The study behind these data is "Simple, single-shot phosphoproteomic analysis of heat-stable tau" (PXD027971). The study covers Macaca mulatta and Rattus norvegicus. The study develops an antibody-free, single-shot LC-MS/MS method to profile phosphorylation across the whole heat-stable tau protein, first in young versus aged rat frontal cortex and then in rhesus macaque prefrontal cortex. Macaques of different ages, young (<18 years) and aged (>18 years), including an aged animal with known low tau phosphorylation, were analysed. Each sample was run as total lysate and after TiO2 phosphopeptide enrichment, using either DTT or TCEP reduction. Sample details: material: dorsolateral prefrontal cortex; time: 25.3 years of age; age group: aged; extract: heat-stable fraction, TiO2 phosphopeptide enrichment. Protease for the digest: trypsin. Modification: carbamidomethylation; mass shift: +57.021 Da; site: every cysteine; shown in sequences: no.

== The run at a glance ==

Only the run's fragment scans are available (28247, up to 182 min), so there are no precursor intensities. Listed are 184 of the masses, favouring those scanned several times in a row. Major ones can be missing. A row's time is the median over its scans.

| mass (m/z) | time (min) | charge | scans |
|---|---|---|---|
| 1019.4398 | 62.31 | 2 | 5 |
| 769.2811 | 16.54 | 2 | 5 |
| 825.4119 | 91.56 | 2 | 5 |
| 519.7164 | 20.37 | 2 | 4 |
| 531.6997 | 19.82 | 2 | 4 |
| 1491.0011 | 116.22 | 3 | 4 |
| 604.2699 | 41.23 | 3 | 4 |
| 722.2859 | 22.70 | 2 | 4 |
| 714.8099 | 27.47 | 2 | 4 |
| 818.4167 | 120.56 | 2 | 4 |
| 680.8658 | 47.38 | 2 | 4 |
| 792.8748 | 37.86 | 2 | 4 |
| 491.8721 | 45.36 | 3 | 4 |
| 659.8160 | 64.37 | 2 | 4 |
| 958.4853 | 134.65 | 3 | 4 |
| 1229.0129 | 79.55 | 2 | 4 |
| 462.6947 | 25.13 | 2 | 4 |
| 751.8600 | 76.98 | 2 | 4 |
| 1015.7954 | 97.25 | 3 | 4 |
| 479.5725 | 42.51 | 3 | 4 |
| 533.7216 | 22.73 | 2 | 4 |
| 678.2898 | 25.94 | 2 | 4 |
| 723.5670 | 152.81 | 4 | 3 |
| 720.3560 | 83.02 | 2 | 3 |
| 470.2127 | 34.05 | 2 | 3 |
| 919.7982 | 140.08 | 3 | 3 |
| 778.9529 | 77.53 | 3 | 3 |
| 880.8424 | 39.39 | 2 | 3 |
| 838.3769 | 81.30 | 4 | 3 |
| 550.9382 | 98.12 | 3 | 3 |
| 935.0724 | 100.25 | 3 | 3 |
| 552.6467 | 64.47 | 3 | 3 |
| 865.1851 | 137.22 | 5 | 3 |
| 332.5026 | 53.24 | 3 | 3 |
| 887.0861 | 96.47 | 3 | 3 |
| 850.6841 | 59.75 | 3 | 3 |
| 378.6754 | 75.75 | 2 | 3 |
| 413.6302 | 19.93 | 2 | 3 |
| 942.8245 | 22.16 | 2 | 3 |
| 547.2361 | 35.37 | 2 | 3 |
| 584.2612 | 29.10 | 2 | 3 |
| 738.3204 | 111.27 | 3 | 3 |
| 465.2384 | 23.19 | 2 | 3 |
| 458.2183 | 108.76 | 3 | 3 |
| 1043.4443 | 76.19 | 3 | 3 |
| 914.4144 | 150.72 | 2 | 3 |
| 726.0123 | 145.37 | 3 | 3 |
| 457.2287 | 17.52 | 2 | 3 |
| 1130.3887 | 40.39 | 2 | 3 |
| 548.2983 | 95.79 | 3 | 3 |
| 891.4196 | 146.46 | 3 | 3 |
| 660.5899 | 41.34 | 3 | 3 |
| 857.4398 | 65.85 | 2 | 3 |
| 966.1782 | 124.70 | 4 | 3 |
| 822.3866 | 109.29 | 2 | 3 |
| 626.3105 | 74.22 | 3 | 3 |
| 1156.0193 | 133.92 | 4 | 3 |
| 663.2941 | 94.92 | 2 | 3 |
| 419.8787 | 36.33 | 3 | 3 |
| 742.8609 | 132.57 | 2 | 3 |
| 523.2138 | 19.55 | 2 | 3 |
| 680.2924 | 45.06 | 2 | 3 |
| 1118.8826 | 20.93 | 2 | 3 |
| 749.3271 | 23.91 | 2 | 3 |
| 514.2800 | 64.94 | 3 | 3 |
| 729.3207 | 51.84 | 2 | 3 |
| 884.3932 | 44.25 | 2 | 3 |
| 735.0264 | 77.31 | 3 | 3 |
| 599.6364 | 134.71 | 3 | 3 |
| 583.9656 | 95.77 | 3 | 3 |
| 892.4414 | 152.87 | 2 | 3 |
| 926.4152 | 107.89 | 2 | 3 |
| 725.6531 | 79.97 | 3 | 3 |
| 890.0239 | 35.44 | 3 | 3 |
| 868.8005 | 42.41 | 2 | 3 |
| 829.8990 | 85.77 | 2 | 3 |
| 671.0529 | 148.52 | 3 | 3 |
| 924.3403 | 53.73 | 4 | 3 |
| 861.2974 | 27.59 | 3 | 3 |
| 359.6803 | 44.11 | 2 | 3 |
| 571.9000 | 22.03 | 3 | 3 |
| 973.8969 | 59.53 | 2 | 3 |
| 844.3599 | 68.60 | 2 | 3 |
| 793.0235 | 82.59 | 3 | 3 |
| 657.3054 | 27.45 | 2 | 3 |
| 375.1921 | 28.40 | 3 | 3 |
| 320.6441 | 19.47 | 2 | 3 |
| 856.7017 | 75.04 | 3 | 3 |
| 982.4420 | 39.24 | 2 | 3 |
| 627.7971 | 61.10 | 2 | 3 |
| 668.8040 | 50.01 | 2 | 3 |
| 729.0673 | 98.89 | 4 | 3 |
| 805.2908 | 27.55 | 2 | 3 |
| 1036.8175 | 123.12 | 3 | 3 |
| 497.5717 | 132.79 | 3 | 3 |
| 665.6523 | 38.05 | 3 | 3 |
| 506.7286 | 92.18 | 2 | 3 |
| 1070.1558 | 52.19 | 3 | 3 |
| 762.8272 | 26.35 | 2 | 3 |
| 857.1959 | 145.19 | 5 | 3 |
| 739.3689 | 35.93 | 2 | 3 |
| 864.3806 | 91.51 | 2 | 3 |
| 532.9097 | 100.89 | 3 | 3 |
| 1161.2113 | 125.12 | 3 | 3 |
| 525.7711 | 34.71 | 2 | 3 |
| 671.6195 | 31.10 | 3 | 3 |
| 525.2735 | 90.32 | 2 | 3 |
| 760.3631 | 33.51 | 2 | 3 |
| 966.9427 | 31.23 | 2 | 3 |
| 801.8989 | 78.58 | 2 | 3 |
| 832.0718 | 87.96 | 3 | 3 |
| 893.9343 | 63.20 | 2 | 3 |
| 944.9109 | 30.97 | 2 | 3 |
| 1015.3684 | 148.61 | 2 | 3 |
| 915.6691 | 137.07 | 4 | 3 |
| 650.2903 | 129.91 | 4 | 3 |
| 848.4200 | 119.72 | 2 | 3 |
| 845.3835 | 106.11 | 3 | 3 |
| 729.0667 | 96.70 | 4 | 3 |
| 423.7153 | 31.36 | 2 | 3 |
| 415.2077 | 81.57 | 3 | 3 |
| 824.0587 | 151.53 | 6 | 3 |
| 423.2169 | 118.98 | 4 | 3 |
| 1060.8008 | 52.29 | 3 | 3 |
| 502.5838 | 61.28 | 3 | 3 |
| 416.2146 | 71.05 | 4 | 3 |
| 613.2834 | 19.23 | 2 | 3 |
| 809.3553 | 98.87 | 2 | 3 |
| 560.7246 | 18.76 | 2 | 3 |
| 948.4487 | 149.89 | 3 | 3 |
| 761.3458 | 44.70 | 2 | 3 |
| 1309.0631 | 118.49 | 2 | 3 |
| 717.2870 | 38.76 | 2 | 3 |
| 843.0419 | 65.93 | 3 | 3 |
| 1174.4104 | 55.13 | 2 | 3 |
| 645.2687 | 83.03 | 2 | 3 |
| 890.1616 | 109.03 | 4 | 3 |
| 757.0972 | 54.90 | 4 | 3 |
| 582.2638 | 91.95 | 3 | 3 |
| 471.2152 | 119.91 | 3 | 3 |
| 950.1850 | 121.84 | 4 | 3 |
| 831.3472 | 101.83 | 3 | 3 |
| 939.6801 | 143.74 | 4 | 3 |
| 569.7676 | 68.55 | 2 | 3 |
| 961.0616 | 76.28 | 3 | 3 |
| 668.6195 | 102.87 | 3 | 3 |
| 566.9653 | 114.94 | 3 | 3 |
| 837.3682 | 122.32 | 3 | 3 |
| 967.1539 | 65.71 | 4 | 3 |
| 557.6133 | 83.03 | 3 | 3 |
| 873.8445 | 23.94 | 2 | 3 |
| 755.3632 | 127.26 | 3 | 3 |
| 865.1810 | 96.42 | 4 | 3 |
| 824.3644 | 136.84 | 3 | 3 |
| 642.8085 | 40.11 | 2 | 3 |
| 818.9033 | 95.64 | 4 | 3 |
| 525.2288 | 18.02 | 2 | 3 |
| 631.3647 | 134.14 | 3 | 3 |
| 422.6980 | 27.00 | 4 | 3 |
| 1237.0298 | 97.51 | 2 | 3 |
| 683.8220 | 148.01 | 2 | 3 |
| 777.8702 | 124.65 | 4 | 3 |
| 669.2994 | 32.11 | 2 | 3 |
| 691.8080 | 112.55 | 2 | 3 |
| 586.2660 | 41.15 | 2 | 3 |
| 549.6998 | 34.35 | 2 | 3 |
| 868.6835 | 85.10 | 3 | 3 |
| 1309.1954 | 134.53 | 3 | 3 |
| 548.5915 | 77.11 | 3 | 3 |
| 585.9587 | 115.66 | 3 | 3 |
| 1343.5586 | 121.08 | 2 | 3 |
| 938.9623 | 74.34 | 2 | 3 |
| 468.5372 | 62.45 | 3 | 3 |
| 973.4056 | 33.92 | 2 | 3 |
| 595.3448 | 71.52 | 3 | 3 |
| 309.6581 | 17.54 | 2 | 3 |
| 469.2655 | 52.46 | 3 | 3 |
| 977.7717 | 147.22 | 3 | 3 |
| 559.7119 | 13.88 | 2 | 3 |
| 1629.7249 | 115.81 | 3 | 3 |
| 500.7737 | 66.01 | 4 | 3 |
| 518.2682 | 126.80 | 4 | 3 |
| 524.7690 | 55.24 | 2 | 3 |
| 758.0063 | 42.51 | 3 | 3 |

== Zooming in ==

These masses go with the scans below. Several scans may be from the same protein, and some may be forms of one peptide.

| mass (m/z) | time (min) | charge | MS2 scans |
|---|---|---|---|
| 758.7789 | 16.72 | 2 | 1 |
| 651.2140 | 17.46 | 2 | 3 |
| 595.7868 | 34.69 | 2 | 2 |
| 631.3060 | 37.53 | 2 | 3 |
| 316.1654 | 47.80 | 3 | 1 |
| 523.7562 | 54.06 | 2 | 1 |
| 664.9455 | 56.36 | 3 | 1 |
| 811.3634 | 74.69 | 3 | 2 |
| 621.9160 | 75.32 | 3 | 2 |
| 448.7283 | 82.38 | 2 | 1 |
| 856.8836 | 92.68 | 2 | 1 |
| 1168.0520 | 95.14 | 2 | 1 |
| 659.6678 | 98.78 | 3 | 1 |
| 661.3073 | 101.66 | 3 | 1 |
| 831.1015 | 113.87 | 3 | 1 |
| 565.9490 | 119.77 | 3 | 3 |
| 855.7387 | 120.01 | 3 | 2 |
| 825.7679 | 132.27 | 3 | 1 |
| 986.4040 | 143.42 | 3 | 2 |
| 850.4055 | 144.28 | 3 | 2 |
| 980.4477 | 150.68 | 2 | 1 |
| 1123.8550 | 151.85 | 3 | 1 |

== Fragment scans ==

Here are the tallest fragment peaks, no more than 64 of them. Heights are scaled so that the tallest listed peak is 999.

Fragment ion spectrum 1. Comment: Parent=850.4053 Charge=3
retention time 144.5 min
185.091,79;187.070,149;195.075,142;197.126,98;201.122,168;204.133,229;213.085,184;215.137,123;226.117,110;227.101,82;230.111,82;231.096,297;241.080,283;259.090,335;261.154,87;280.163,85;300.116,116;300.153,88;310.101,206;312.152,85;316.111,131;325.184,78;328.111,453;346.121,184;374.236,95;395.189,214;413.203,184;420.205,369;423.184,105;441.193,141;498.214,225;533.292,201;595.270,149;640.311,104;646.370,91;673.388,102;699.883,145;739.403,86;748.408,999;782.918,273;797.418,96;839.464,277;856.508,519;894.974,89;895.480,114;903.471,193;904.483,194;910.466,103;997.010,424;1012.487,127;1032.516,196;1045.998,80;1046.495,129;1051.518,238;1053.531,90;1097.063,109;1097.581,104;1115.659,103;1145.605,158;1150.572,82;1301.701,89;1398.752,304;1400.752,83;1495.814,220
Candidates:
1. EESLGEELS[+79.9663]PPGEMKPLLLSEGK (99%)
From: Bcl-2-like protein 13 (EGK_02768, A0A8J8XX42)
Ions assigned:
748.408,y14++
856.508,y8
328.111,b3-H2O
997.010,y19-H3PO4++
420.205,y4
259.090,b2
1398.752,y13
231.096,a2
241.080,b2-H2O
839.464,y16-H3PO4++
782.918,y15-H3PO4++
204.133,y2
498.214,b5-H2O
1495.814,y14
533.292,y5
346.121,b3
201.122,int(SL)
187.070,int(GE)
699.883,y13++
441.193,b4-H2O
316.111,int(GEE)
1046.495,y19++ isotope
1097.063,y21-H3PO4++
640.311,int(PPGEMK)
646.370,y6
1301.701,y12
300.153,int(LGE)
739.403,y14-H2O++
1045.998,y19++

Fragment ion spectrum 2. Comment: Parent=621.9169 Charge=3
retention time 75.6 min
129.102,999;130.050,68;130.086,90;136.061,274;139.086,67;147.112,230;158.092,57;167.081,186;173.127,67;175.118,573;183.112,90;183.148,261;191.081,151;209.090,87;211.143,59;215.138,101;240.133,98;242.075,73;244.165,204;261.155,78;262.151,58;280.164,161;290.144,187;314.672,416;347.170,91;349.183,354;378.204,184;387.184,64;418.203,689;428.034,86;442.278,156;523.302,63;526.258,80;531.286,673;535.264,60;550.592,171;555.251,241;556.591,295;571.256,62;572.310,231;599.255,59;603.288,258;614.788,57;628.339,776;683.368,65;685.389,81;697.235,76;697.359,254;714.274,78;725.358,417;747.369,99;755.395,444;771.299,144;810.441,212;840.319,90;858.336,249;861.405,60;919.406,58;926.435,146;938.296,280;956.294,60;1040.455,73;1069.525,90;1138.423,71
Candidates:
1. [-17.0265]-QPS[+79.9663]PSHDGSLS[+79.9663]PLQDR (75%)
2. [-17.0265]-QPSPS[+79.9663]HDGSLS[+79.9663]PLQDR (25%)
Too few site-determining ions to place the modification firmly.
From: Protein phosphatase 1 regulatory subunit 14 (PPP1R14A, F6XFX8)
Ions assigned for the leading candidate:
628.339,y5
418.203,y3
531.286,y4
175.118,y1
314.672,y5++
349.183,y6-H3PO4++
938.296,b9-H2O
183.148,int(PL-CO)
697.359,y6-H3PO4
858.336,b9-H3PO4
810.441,y7-H3PO4
290.144,y2
191.081,b2-H2O
771.299,b8-H3PO4
1069.525,y10-H3PO4
209.090,b2
714.274,b7-H3PO4
697.235,b6
1138.423,b11-H3PO4
535.264,y10-H3PO4++
211.143,int(PL)
599.255,b6-H3PO4
158.092,y1-NH3

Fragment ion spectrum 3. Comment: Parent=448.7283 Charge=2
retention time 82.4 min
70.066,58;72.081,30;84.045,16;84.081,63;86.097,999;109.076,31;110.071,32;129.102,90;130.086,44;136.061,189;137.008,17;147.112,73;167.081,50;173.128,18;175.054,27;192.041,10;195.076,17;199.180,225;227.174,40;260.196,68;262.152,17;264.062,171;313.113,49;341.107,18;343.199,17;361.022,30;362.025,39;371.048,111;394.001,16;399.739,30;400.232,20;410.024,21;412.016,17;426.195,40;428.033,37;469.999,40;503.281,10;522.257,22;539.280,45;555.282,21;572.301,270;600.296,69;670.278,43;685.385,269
Candidates:
1. LLS[+79.9663]NELK (99%)
From: Tropomyosin 3 (TPM3, A0A5K1VBZ1)
Ions assigned:
86.097,imm(L/I)
572.301,y5-H3PO4
685.385,y6-H3PO4
199.180,a2
129.102,y1-H2O
147.112,y1
260.196,y2
84.081,imm(K-NH3)
539.280,b5-H3PO4
130.086,y1-NH3
670.278,y5
227.174,b2
399.739,precursor-H3PO4++
343.199,y6-H3PO4++
84.045,imm(E-H2O)
503.281,y4

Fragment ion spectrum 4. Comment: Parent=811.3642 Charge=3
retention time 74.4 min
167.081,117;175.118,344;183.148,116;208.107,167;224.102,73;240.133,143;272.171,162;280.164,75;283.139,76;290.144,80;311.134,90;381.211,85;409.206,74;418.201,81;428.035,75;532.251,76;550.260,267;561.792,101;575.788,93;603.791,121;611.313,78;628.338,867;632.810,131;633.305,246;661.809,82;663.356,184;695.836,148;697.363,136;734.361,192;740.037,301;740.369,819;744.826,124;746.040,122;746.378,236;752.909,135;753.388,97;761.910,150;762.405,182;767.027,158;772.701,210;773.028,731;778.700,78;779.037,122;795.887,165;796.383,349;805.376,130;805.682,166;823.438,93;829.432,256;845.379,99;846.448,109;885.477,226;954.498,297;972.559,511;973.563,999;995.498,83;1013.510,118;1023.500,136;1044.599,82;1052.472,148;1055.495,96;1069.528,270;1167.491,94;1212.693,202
Candidates:
1. QPGLRQPS[+79.9663]PSHDGSLS[+79.9663]PLQDR (95%)
From: Protein phosphatase 1 regulatory subunit 14 (PPP1R14A, F6XFX8)
Ions assigned:
628.338,y5
175.118,y1
954.498,y9-H3PO4
1069.528,y10-H3PO4
663.356,b6-NH3
208.107,b2-H2O
805.682,precursor-NH3+++
1052.472,y9
695.836,y13-H3PO4++
697.363,y6-H3PO4
744.826,y13++
779.037,precursor-H3PO4+++ isotope
603.791,y11-H3PO4++
846.448,b8-H3PO4
1167.491,y10
418.201,y3
290.144,y2
611.313,y5-NH3
778.700,precursor-H3PO4+++
283.139,b3

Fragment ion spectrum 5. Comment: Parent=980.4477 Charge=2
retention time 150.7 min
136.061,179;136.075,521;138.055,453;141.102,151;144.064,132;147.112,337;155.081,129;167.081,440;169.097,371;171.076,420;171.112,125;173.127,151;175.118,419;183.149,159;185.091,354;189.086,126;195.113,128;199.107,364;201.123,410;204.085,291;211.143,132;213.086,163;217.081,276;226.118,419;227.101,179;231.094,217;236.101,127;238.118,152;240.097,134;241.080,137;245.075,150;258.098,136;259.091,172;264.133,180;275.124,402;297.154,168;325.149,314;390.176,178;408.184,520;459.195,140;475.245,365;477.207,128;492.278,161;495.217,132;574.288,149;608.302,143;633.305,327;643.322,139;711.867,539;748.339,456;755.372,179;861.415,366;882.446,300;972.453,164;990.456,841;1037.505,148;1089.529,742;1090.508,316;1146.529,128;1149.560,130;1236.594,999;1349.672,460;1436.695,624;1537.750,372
Candidates:
1. SS[+79.9663]PATSLFVELDEEEVK (75%)
2. S[+79.9663]SPATSLFVELDEEEVK (20%)
Too few site-determining ions to place the modification firmly.
From: Bcl-2-like protein 13 (EGK_02768, A0A8J8XX42)
Ions assigned for the leading candidate:
1236.594,y10
990.456,y8
1089.529,y9
1436.695,y12
1349.672,y11
748.339,y6
1537.750,y13
861.415,y7
147.112,y1
633.305,y5
325.149,b4-H3PO4
972.453,y8-H2O

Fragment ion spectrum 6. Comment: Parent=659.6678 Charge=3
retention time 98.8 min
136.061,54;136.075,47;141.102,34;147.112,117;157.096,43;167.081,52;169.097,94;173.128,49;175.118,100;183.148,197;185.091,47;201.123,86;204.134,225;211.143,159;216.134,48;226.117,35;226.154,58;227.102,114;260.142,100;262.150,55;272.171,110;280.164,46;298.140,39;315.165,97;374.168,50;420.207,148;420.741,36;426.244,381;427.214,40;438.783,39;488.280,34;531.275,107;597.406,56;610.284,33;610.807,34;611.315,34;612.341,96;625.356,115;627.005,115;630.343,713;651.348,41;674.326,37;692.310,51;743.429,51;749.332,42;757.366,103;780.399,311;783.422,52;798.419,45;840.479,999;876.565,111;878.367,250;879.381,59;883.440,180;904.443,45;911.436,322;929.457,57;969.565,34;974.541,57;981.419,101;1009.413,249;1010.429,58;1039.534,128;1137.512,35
Candidates:
1. SRLS[+79.9663]PAGEMKPLPLSEGK (80%)
2. S[+79.9663]RLSPAGEMKPLPLSEGK (20%)
Too few site-determining ions to place the modification firmly.
From: Bcl-2-like protein 13 (EGK_02768, A0A8J8XX42)
Ions assigned for the leading candidate:
840.479,y8
630.343,y6
426.244,b4-H3PO4
911.436,b9-H3PO4
780.399,b8-H3PO4
878.367,b8
1009.413,b9
204.134,y2
183.148,int(PL-CO)
211.143,int(PL)
420.207,y4
1039.534,b10-H3PO4
147.112,y1
627.005,precursor-H3PO4+++
981.419,a9
260.142,int(MK)
315.165,y3-H2O
169.097,int(PA)
201.123,int(LS)
226.154,int(KP)
262.150,b5-H3PO4++
692.310,b6
743.429,y7
173.128,int(LS-CO)
749.332,b7
427.214,int(PLSE)
674.326,b12++
420.741,y8++
226.117,int(PAG)
1137.512,b10
141.102,int(PA-CO)

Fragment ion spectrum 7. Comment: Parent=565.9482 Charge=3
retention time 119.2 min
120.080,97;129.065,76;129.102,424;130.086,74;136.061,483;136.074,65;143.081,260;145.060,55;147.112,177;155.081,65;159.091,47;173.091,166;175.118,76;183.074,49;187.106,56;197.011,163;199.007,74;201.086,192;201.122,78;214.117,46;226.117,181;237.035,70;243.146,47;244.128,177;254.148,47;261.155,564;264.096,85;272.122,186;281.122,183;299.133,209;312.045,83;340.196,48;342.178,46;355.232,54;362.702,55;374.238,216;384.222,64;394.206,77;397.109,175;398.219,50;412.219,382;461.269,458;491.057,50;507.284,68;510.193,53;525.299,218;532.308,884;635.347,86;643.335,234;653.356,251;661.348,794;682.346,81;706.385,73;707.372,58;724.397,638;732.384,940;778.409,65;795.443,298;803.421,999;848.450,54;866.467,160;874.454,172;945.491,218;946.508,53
Candidates:
1. S[+79.9663]TQLLQAAAAEASLNK (75%)
2. ST[+79.9663]QLLQAAAAEASLNK (25%)
Too few site-determining ions to place the modification firmly.
From: non-specific serine/threonine protein kinase (AAK1, A0A1D5Q520)
Ions assigned for the leading candidate:
803.421,y8
732.384,y7
532.308,y5
661.348,y6
724.397,b7-H3PO4
261.155,y2
461.269,y4
129.102,y1-H2O
412.219,b4-H3PO4
143.081,int(AA)
653.356,b6-H3PO4
643.335,y6-H2O
525.299,b5-H3PO4
945.491,y10
374.238,y3
299.133,b3-H3PO4
201.086,int(AE)
272.122,int(AAE)
147.112,y1
244.128,y2-NH3
397.109,b3
874.454,y9
173.091,int(AE-CO)
866.467,b9-H3PO4
201.122,int(SL)
130.086,y1-NH3
384.222,int(LQAA)
355.232,int(QLL)
510.193,b4
183.074,int(AE-H2O)
243.146,y2-H2O
342.178,int(QAAA)
214.117,int(AAA)

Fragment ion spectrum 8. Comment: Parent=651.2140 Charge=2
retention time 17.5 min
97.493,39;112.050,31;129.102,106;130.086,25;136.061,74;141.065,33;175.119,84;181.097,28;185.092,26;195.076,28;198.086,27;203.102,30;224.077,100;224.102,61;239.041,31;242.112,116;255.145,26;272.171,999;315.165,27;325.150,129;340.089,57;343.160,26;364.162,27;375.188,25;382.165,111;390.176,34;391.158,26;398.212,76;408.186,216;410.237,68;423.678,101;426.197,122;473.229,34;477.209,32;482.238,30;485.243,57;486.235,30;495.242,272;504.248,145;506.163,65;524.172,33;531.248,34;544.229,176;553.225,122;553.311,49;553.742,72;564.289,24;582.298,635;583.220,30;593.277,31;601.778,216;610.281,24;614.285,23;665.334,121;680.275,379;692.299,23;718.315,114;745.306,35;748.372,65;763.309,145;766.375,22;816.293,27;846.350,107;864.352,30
Candidates:
1. S[+79.9663]ATTT[+79.9663]PSGS[+79.9663]PR (90%)
2. SAT[+79.9663]TT[+79.9663]PSGS[+79.9663]PR (5%)
Too few site-determining ions to place the modification firmly.
From: non-specific serine/threonine protein kinase (AAK1, A0A1D5Q520)
Ions assigned for the leading candidate:
272.171,y2
582.298,y6-H3PO4
680.275,y6
763.309,y7-H3PO4
242.112,b3-H3PO4
175.119,y1
398.212,y4-H3PO4
506.163,int(PSGS[+79.9663]P)
485.243,y5-H3PO4
340.089,b3
524.172,b5-H3PO4
141.065,b2-H3PO4
239.041,b2
583.220,y5
203.102,int(TT)
864.352,y8-H3PO4
255.145,y2-NH3
343.160,b4-H3PO4
185.092,int(PS)

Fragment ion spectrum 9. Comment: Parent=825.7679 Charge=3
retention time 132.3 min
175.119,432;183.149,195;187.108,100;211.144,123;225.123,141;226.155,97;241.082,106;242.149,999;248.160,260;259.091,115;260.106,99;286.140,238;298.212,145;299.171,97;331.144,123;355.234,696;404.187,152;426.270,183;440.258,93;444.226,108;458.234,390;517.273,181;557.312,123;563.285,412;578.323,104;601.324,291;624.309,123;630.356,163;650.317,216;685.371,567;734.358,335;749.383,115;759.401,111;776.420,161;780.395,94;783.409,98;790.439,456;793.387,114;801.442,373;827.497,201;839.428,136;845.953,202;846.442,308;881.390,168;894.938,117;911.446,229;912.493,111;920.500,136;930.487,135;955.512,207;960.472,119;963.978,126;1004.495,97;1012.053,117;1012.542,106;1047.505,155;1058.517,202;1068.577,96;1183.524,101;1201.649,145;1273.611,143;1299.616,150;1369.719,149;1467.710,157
Candidates:
1. IQLIAMQPIPAPPVQRPS[+79.9663]PADR (90%)
From: KIAA1549 (KIAA1549, F7HS00)
Ions assigned:
242.149,b2
355.234,b3
685.371,y13-H3PO4++
790.439,y15-H3PO4++
175.119,y1
458.234,y4
734.358,y13++
601.324,y11-H3PO4++
650.317,y11++
955.512,y18-H3PO4++
183.149,int(PI-CO)
426.270,int(QLIA)
1467.710,y13
1299.616,y11
298.212,int(LIA)
1201.649,y11-H3PO4
225.123,b2-NH3
839.428,y15++
211.144,int(PI)
624.309,y6-H3PO4
331.144,int(AMQ)
894.938,y16-NH3++
1012.053,y19-H3PO4++
444.226,int(IAMQ)
260.106,int(MQ)
1004.495,y18++

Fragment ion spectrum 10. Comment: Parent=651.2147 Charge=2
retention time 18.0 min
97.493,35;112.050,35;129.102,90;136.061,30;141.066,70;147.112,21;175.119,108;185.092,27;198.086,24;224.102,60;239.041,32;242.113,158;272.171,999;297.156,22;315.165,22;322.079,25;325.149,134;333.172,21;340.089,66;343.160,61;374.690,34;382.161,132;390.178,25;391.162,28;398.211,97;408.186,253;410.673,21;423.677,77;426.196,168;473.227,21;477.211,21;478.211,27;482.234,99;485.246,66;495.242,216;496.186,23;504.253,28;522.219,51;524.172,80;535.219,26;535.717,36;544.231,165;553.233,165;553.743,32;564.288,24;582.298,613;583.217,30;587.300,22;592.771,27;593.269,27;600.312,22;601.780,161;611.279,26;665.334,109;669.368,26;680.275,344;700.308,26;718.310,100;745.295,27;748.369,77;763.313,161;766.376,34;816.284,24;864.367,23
The same precursor as scan 8. The peaks in common include that scan's b2, b3, y1, y2, y5 and y6.
Candidates:
1. S[+79.9663]ATTT[+79.9663]PSGS[+79.9663]PR (98%)
From: non-specific serine/threonine protein kinase (AAK1, A0A1D5Q520)
Ions assigned:
272.171,y2
582.298,y6-H3PO4
680.275,y6
763.313,y7-H3PO4
242.113,b3-H3PO4
382.161,y7-H3PO4++
175.119,y1
398.211,y4-H3PO4
524.172,b5-H3PO4
141.066,b2-H3PO4
340.089,b3
485.246,y5-H3PO4
343.160,b4-H3PO4
239.041,b2
583.217,y5
185.092,int(PS)
322.079,b3-H2O
496.186,y4
864.367,y8-H3PO4

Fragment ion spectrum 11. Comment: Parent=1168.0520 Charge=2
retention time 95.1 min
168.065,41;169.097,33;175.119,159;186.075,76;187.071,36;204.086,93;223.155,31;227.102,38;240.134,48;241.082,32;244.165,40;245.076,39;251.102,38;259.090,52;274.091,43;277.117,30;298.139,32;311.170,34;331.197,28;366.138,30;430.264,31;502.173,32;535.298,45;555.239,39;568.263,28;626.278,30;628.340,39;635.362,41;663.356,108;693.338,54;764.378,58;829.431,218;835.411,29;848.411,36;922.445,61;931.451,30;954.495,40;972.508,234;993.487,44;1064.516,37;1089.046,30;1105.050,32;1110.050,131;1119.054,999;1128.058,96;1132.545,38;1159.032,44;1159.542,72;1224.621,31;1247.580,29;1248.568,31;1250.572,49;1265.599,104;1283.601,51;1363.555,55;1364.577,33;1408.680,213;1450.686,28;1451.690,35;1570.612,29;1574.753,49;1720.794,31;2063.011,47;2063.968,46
Candidates:
1. [-17.0265]-QPGLRQPS[+79.9663]PSHDGSLSPLQDR (90%)
From: Protein phosphatase 1 regulatory subunit 14 (PPP1R14A, F6XFX8)
Ions assigned:
1119.054,precursor-H3PO4++
972.508,y9
829.431,b8-H3PO4
1408.680,y13
175.119,y1
663.356,b6
1265.599,b12-H3PO4
1159.542,precursor-H2O++ isotope
1574.753,y15-H3PO4
535.298,b5
1159.032,precursor-H2O++
635.362,a6
954.495,y9-H2O
628.340,y5

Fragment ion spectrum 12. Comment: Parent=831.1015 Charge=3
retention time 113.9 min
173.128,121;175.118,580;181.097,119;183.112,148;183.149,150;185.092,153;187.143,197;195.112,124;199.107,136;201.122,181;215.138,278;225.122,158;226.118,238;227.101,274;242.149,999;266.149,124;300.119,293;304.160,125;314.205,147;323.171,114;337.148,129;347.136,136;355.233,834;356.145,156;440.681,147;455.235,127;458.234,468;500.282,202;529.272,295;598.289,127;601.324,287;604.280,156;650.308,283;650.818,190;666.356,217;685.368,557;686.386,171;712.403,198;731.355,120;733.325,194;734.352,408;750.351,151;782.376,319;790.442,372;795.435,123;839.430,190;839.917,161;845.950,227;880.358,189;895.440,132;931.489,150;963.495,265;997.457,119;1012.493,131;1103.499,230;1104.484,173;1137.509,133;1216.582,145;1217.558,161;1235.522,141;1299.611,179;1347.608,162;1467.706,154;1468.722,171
Against scan 9, this peptide measures about 16.00 Da heavier. Recurring here: scan 9's b3, y1, y4, y11, y11++, y13, y13++ and y15++. Shifted by that mass, divided by the ion's charge: scan 9's y18++ to 1012.493.
Candidates:
1. IQLIAM[+15.9949]QPIPAPPVQRPS[+79.9663]PADR (90%)
From: KIAA1549 (KIAA1549, F7HS00)
Ions assigned:
242.149,b2
355.233,b3
175.118,y1
685.368,y13-H3PO4++
458.234,y4
734.352,y13++
790.442,y15-H3PO4++
782.376,y14-NH3++
601.324,y11-H3PO4++
650.308,y11++
963.495,y18-H3PO4++
226.118,int(QP)
839.430,y15++
1299.611,y11
686.386,b6
1468.722,y13 isotope
225.122,b2-NH3
1467.706,y13
347.136,int(AM[+15.9949]Q)
1012.493,y18++
195.112,int(PP)
266.149,int(PAP)
181.097,y3++

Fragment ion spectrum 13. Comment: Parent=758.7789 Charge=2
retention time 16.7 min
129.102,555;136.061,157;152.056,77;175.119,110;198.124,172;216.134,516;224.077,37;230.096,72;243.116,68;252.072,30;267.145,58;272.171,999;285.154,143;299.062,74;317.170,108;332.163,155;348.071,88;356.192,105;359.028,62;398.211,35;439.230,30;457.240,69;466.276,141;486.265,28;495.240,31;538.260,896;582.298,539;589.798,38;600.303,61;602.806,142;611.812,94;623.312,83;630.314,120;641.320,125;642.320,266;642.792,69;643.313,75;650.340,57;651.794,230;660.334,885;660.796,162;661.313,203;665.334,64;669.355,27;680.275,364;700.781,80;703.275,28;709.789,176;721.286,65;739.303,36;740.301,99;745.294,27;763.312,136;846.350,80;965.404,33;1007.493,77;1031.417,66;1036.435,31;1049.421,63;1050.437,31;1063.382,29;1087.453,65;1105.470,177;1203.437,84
Against scan 10, this peptide measures about 215.13 Da heavier. The peaks in common include that scan's y1, y2 and y6.
Candidates:
1. SKS[+79.9663]ATTT[+79.9663]PSGS[+79.9663]PR (95%)
From: non-specific serine/threonine protein kinase (AAK1, A0A1D5Q520)
Ions assigned:
272.171,y2
582.298,y6-H3PO4
216.134,b2
680.275,y6
709.789,precursor-H3PO4++
198.124,b2-H2O
285.154,b3-H3PO4
763.312,y7-H3PO4
175.119,y1
356.192,b4-H3PO4
1203.437,y11-H3PO4
457.240,b5-H3PO4
739.303,b7-H3PO4
398.211,y4-H3PO4
965.404,y9-H3PO4
1036.435,y10-H3PO4
1063.382,y9

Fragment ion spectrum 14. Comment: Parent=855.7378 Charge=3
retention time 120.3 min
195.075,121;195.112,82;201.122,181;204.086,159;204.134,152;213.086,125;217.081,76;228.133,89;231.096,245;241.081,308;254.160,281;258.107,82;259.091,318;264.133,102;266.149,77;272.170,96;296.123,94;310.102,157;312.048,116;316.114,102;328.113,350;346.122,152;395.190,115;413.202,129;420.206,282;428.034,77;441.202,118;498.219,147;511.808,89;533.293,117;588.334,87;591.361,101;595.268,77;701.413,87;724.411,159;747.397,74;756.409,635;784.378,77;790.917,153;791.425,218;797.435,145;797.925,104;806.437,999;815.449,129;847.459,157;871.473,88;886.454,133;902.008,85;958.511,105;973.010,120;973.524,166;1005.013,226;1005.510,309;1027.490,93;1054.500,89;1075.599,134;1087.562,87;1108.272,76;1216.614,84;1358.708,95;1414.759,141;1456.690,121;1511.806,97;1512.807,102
Compared with scan 1, the neutral mass is about 16.00 Da heavier. Shared peaks include scan 1's b2, b3, y2, y4 and y5. Moved by the same mass, divided by the ion's charge: that scan's y13 to 1414.759, y14 to 1511.806, y14++ to 756.409.
Candidates:
1. EESLGEELS[+79.9663]PPGEM[+15.9949]KPLLLSEGK (90%)
From: Bcl-2-like protein 13 (EGK_02768, A0A8J8XX42)
Ions assigned:
756.409,y14++
328.113,b3-H2O
259.091,b2
1005.510,y19-H3PO4++ isotope
241.081,b2-H2O
420.206,y4
231.096,a2
1005.013,y19-H3PO4++
791.425,y15-H3PO4++ isotope
724.411,y14-CH4SO++
847.459,y16-H3PO4++
790.917,y15-H3PO4++
346.122,b3
204.134,y2
498.219,b5-H2O
1414.759,y13
441.202,b4-H2O
533.293,y5
1512.807,y14 isotope
316.114,int(GEE)
1511.806,y14
747.397,y14-H2O++

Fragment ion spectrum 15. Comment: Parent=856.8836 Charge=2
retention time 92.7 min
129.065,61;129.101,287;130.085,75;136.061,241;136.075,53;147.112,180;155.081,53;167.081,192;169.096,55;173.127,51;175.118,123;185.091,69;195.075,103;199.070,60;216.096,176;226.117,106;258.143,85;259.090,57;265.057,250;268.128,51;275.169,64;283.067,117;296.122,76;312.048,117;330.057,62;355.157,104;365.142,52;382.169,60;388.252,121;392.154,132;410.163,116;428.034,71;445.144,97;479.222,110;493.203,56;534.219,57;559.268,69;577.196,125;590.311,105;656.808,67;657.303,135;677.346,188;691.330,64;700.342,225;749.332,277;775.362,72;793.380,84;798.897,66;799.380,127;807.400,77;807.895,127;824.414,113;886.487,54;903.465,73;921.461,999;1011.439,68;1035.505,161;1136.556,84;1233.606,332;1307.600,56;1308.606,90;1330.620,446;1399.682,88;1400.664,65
Candidates:
1. TNPS[+79.9663]PTNPFSSDLQK (99%)
From: Protein numb homolog (NUMB, A0A1D5Q621)
Ions assigned:
921.461,y8
1233.606,y11
129.101,y1-H2O
749.332,y13++
265.057,int(PS[+79.9663])
700.342,y13-H3PO4++
677.346,y6
147.112,y1
216.096,b2
1035.505,y9
807.895,precursor-H3PO4++
577.196,b5
388.252,y3
824.414,y7
479.222,b5-H3PO4
590.311,y5
1399.682,y13-H3PO4
258.143,y2-NH3
1136.556,y10
296.122,b3-NH3
130.085,y1-NH3
903.465,y8-H2O
275.169,y2
199.070,b2-NH3
382.169,b4-H3PO4
534.219,int(PFSSD)

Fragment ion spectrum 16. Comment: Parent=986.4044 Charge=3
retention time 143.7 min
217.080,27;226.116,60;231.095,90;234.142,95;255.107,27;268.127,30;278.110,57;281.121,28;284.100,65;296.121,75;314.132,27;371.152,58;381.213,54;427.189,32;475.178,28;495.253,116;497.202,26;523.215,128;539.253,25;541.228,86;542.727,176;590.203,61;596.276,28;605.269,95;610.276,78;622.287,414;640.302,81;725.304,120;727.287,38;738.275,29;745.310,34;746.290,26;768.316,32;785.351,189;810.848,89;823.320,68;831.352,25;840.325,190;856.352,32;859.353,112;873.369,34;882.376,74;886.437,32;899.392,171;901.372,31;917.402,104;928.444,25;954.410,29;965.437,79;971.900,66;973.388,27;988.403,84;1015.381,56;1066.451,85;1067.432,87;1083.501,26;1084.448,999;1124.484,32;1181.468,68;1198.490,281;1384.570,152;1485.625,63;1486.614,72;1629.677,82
Candidates:
1. TS[+79.9663]QQNVYNPSEGSTWNPFDDDNFSK (65%)
2. T[+79.9663]SQQNVYNPSEGSTWNPFDDDNFSK (35%)
Too few site-determining ions to place the modification firmly.
From: non-specific serine/threonine protein kinase (AAK1, A0A1D5Q520)
Ions assigned for the leading candidate:
1084.448,y9
1198.490,y10
840.325,y7
542.727,y9++
1384.570,y11
725.304,y6
495.253,y4
917.402,b8-H3PO4
234.142,y2
1067.432,y9-NH3
541.228,b5-H3PO4
1629.677,y14
640.302,b6-H3PO4
610.276,y5
296.121,int(PSE-H2O)
971.900,y17++
1485.625,y12
590.203,int(PFDDD)
371.152,int(PSEG)
278.110,int(YN)
1015.381,b8
381.213,y3
427.189,b4-H3PO4
738.275,b6
475.178,int(PFDD)
217.080,int(SE)
314.132,int(PSE)

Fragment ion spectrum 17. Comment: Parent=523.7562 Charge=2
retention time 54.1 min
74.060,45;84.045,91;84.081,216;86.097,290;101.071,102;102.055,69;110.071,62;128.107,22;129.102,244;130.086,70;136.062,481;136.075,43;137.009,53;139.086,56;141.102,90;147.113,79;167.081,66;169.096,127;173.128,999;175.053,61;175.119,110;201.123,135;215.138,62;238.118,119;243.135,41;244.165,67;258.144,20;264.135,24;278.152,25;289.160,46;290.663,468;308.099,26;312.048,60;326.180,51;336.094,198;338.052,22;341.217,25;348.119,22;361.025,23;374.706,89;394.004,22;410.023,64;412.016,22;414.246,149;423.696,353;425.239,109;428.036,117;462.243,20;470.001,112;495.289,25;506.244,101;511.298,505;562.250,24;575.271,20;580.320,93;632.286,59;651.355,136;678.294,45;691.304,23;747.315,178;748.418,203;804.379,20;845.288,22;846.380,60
Candidates:
1. SLPAS[+79.9663]PPAAR (99%)
From: SH3 and multiple ankyrin repeat domains protein 1 (SHANK1, F7HHF0)
Ions assigned:
173.128,a2
511.298,y5
290.663,y6-H3PO4++
423.696,y8++
86.097,imm(L/I)
748.418,y8-H3PO4
336.094,int(PAS[+79.9663])
414.246,y4
651.355,y7-H3PO4
201.123,b2
169.096,int(PA)
175.119,y1
580.320,y6-H3PO4
141.102,int(PA-CO)
374.706,y8-H3PO4++
846.380,y8
326.180,y7-H3PO4++
678.294,y6

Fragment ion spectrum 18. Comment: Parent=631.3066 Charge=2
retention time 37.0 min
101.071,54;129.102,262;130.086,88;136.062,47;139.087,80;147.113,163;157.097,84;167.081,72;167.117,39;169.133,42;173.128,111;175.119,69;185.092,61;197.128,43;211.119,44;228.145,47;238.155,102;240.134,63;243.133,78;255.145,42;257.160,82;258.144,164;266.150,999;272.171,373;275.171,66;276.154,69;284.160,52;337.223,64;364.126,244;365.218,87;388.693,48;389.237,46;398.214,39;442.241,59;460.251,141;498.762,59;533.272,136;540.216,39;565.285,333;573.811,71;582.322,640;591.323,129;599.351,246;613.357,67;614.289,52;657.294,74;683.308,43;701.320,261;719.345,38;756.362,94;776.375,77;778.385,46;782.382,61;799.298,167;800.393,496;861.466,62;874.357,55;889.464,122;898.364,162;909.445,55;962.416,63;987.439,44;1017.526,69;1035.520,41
Candidates:
1. ARGPGGS[+79.9663]PGGLQK (99%)
From: Protein phosphatase 1 regulatory subunit 14 (PPP1R14A, F6XFX8)
Ions assigned:
582.322,precursor-H3PO4++
565.285,b7-H3PO4
129.102,y1-H2O
599.351,y6
258.144,y2-NH3
147.113,y1
889.464,b11-H3PO4
130.086,y1-NH3
257.160,y2-H2O
776.375,b10-H3PO4
1017.526,b12-H3PO4
275.171,y2
874.357,b10
101.071,imm(Q)
388.693,b10-H3PO4++
228.145,b2
987.439,b11
211.119,b2-NH3

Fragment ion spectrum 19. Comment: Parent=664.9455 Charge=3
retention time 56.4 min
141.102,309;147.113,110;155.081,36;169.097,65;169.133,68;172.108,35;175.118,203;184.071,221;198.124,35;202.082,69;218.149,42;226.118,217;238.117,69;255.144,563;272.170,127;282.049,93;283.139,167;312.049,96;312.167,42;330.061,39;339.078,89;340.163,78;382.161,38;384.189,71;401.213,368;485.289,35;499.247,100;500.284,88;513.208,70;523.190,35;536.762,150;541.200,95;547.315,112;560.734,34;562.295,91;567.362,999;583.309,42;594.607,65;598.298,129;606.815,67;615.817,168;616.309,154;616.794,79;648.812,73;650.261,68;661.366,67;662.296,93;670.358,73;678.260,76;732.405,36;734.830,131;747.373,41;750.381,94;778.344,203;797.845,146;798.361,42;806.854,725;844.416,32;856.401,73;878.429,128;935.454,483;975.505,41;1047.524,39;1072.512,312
Candidates:
1. GGS[+79.9663]VGSGDSHHGGASYVPER (99%)
From: SH3 and multiple ankyrin repeat domains protein 1 (SHANK1, F7HHF0)
Ions assigned:
806.854,y16++
935.454,y9
401.213,y3
1072.512,y10
184.071,b3-H3PO4
778.344,y15++
175.118,y1
283.139,b4-H3PO4
536.762,y10++
797.845,y16-H2O++
734.830,y14++
878.429,y8
750.381,y6
282.049,b3
500.284,y4
340.163,b5-H3PO4
648.812,y12++
856.401,y17++
384.189,y3-NH3
202.082,int(GSG)

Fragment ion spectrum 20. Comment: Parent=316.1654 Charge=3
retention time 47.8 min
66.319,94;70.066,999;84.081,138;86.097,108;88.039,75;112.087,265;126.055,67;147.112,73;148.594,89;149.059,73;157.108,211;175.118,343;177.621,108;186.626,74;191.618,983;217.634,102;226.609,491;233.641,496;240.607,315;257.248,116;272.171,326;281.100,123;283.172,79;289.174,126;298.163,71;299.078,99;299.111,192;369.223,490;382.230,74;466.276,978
Candidates: unassigned

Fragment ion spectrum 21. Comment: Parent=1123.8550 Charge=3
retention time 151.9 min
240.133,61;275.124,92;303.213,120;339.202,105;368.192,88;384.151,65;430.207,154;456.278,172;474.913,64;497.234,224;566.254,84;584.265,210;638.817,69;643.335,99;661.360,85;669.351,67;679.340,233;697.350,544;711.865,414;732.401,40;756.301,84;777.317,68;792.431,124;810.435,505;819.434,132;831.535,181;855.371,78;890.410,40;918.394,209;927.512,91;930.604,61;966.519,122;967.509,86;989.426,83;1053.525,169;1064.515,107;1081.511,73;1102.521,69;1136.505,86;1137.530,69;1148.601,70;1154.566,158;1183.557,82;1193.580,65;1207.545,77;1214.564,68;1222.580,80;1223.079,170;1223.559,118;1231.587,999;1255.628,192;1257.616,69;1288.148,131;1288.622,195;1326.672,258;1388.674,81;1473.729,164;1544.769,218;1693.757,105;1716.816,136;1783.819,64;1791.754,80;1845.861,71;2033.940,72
Candidates:
1. LGGS[+79.9663]AESLIPGFQSTQGDAFATTSFSAGTAEKR (80%)
2. LGGSAES[+79.9663]LIPGFQSTQGDAFATTSFSAGTAEKR (15%)
Too few site-determining ions to place the modification firmly.
From: non-specific serine/threonine protein kinase (AAK1, A0A1D5Q520)
Ions assigned for the leading candidate:
1231.587,y24++
697.350,b8-H3PO4
810.435,b9-H3PO4
1326.672,y13
497.234,b6-H3PO4
1544.769,y15
584.265,b7-H3PO4
1255.628,y12
1223.079,y24-NH3++
1053.525,y10
1473.729,y14
1154.566,y11
430.207,int(PGFQ)
1716.816,y17
819.434,y8
1288.148,y25++
966.519,y9
303.213,y2
1693.757,b17-NH3
368.192,b5-H3PO4
661.360,y6
1222.580,y24-H2O++
777.317,b8-H2O
732.401,y7
890.410,b9-H2O

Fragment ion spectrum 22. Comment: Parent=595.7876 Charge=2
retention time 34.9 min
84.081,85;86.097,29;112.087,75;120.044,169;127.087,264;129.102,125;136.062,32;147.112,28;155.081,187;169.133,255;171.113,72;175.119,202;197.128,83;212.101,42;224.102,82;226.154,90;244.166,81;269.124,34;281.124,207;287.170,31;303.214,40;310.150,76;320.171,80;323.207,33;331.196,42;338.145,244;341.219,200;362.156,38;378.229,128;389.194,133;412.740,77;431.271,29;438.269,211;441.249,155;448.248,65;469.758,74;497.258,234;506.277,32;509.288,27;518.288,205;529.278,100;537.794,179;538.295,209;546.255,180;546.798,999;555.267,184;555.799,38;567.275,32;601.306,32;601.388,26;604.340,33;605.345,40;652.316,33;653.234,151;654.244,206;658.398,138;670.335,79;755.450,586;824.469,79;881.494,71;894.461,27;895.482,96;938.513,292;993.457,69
Candidates:
1. GPGGS[+79.9663]PGGLQKR (99%)
From: Protein phosphatase 1 regulatory subunit 14 (PPP1R14A, F6XFX8)
Ions assigned:
546.798,precursor-H3PO4++
755.450,y7
938.513,y10-H3PO4
127.087,a2
338.145,b5-H3PO4
518.288,y11-H3PO4++
175.119,y1
155.081,b2
441.249,y9-H3PO4++
658.398,y6
378.229,y7++
84.081,imm(K-NH3)
824.469,y8-H3PO4
412.740,y8-H3PO4++
112.087,imm(R-NH3)
469.758,y10-H3PO4++
171.113,int(GL)
881.494,y9-H3PO4
212.101,b3
303.214,y2
269.124,b4
567.275,y11++
431.271,y3
86.097,imm(L/I)

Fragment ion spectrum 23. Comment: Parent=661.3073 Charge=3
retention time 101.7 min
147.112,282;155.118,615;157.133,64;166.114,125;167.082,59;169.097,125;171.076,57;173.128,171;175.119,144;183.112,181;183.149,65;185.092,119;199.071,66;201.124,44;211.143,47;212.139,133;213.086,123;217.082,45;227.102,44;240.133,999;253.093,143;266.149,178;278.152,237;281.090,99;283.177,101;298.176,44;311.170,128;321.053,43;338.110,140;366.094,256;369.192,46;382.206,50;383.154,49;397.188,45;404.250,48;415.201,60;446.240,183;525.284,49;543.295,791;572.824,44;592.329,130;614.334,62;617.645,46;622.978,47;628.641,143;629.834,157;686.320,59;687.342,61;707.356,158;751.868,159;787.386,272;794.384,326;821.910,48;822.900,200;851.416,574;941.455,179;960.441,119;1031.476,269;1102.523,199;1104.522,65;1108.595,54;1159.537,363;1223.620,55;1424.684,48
Candidates:
1. S[+79.9663]IGAAEDDRPYLAPPAMK (99%)
From: SH3 and multiple ankyrin repeat domains protein 1 (SHANK1, F7HHF0)
Ions assigned:
240.133,b3-H3PO4
543.295,y5
851.416,y16++
147.112,y1
787.386,y14++
278.152,y2
822.900,y15++
446.240,y4
183.112,b2-H3PO4
266.149,int(APP)
751.868,y13++
629.834,y11++
628.641,precursor-H3PO4+++
253.093,a2
338.110,b3
311.170,b4-H3PO4
169.097,int(AP)
281.090,b2
614.334,y6
687.342,y12++
382.206,b5-H3PO4
397.188,int(PPAM)

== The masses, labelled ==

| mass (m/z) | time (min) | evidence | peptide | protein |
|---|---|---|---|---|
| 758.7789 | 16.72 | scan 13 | SKS[+79.9663]ATTT[+79.9663]PSGS[+79.9663]PR | AAK1 |
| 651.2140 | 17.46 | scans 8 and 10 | S[+79.9663]ATTT[+79.9663]PSGS[+79.9663]PR | AAK1 |
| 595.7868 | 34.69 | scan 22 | GPGGS[+79.9663]PGGLQKR | PPP1R14A |
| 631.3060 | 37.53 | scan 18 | ARGPGGS[+79.9663]PGGLQK | PPP1R14A |
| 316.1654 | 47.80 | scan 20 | not assigned | - |
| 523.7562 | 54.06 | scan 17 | SLPAS[+79.9663]PPAAR | SHANK1 |
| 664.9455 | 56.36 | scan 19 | GGS[+79.9663]VGSGDSHHGGASYVPER | SHANK1 |
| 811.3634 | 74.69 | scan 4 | QPGLRQPS[+79.9663]PSHDGSLS[+79.9663]PLQDR | PPP1R14A |
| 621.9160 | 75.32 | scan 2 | [-17.0265]-QPS[+79.9663]PSHDGSLS[+79.9663]PLQDR (site uncertain) | PPP1R14A |
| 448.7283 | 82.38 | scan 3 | LLS[+79.9663]NELK | TPM3 |
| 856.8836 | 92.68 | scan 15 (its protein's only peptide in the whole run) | TNPS[+79.9663]PTNPFSSDLQK | NUMB (rests on one peptide) |
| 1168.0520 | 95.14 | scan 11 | [-17.0265]-QPGLRQPS[+79.9663]PSHDGSLSPLQDR | PPP1R14A |
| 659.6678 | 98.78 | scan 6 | SRLS[+79.9663]PAGEMKPLPLSEGK (site uncertain) | Bcl-2-like protein 13 (A0A8J8XX42) |
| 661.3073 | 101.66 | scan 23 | S[+79.9663]IGAAEDDRPYLAPPAMK | SHANK1 |
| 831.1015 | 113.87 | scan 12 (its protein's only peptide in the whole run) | IQLIAM[+15.9949]QPIPAPPVQRPS[+79.9663]PADR | KIAA1549 (F7HS00) (rests on one peptide) |
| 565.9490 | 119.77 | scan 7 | S[+79.9663]TQLLQAAAAEASLNK (site uncertain) | AAK1 |
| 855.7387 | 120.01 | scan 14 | EESLGEELS[+79.9663]PPGEM[+15.9949]KPLLLSEGK | Bcl-2-like protein 13 (A0A8J8XX42) |
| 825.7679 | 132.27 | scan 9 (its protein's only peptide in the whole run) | IQLIAMQPIPAPPVQRPS[+79.9663]PADR | KIAA1549 (F7HS00) (rests on one peptide) |
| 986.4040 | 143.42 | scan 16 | TS[+79.9663]QQNVYNPSEGSTWNPFDDDNFSK (site uncertain) | AAK1 |
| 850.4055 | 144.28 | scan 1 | EESLGEELS[+79.9663]PPGEMKPLLLSEGK | Bcl-2-like protein 13 (A0A8J8XX42) |
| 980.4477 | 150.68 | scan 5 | SS[+79.9663]PATSLFVELDEEEVK (site uncertain) | Bcl-2-like protein 13 (A0A8J8XX42) |
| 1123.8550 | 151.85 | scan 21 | LGGS[+79.9663]AESLIPGFQSTQGDAFATTSFSAGTAEKR (site uncertain) | AAK1 |

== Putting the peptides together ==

- Scans 1, 5, 6 and 14: 3 peptides of Bcl-2-like protein 13 (EGK_02768, A0A8J8XX42). These scans cover residues 370-386 and 418-458 of its 485 residues.
- Scans 2, 4, 11, 18 and 22: 4 peptides of Protein phosphatase 1 regulatory subunit 14 (PPP1R14A, F6XFX8). These scans cover residues 20-33 and 121-141 of its 147 residues.
- Scans 7, 8, 10, 13, 16 and 21: 5 peptides of non-specific serine/threonine protein kinase (AAK1, A0A1D5Q520). These scans cover residues 653-706 and 729-761 of its 1198 residues.
- Scans 17, 19 and 23: 3 peptides of SH3 and multiple ankyrin repeat domains protein 1 (SHANK1, F7HHF0). These scans cover residues 890-907, 1434-1443 and 1898-1917 of its 2163 residues.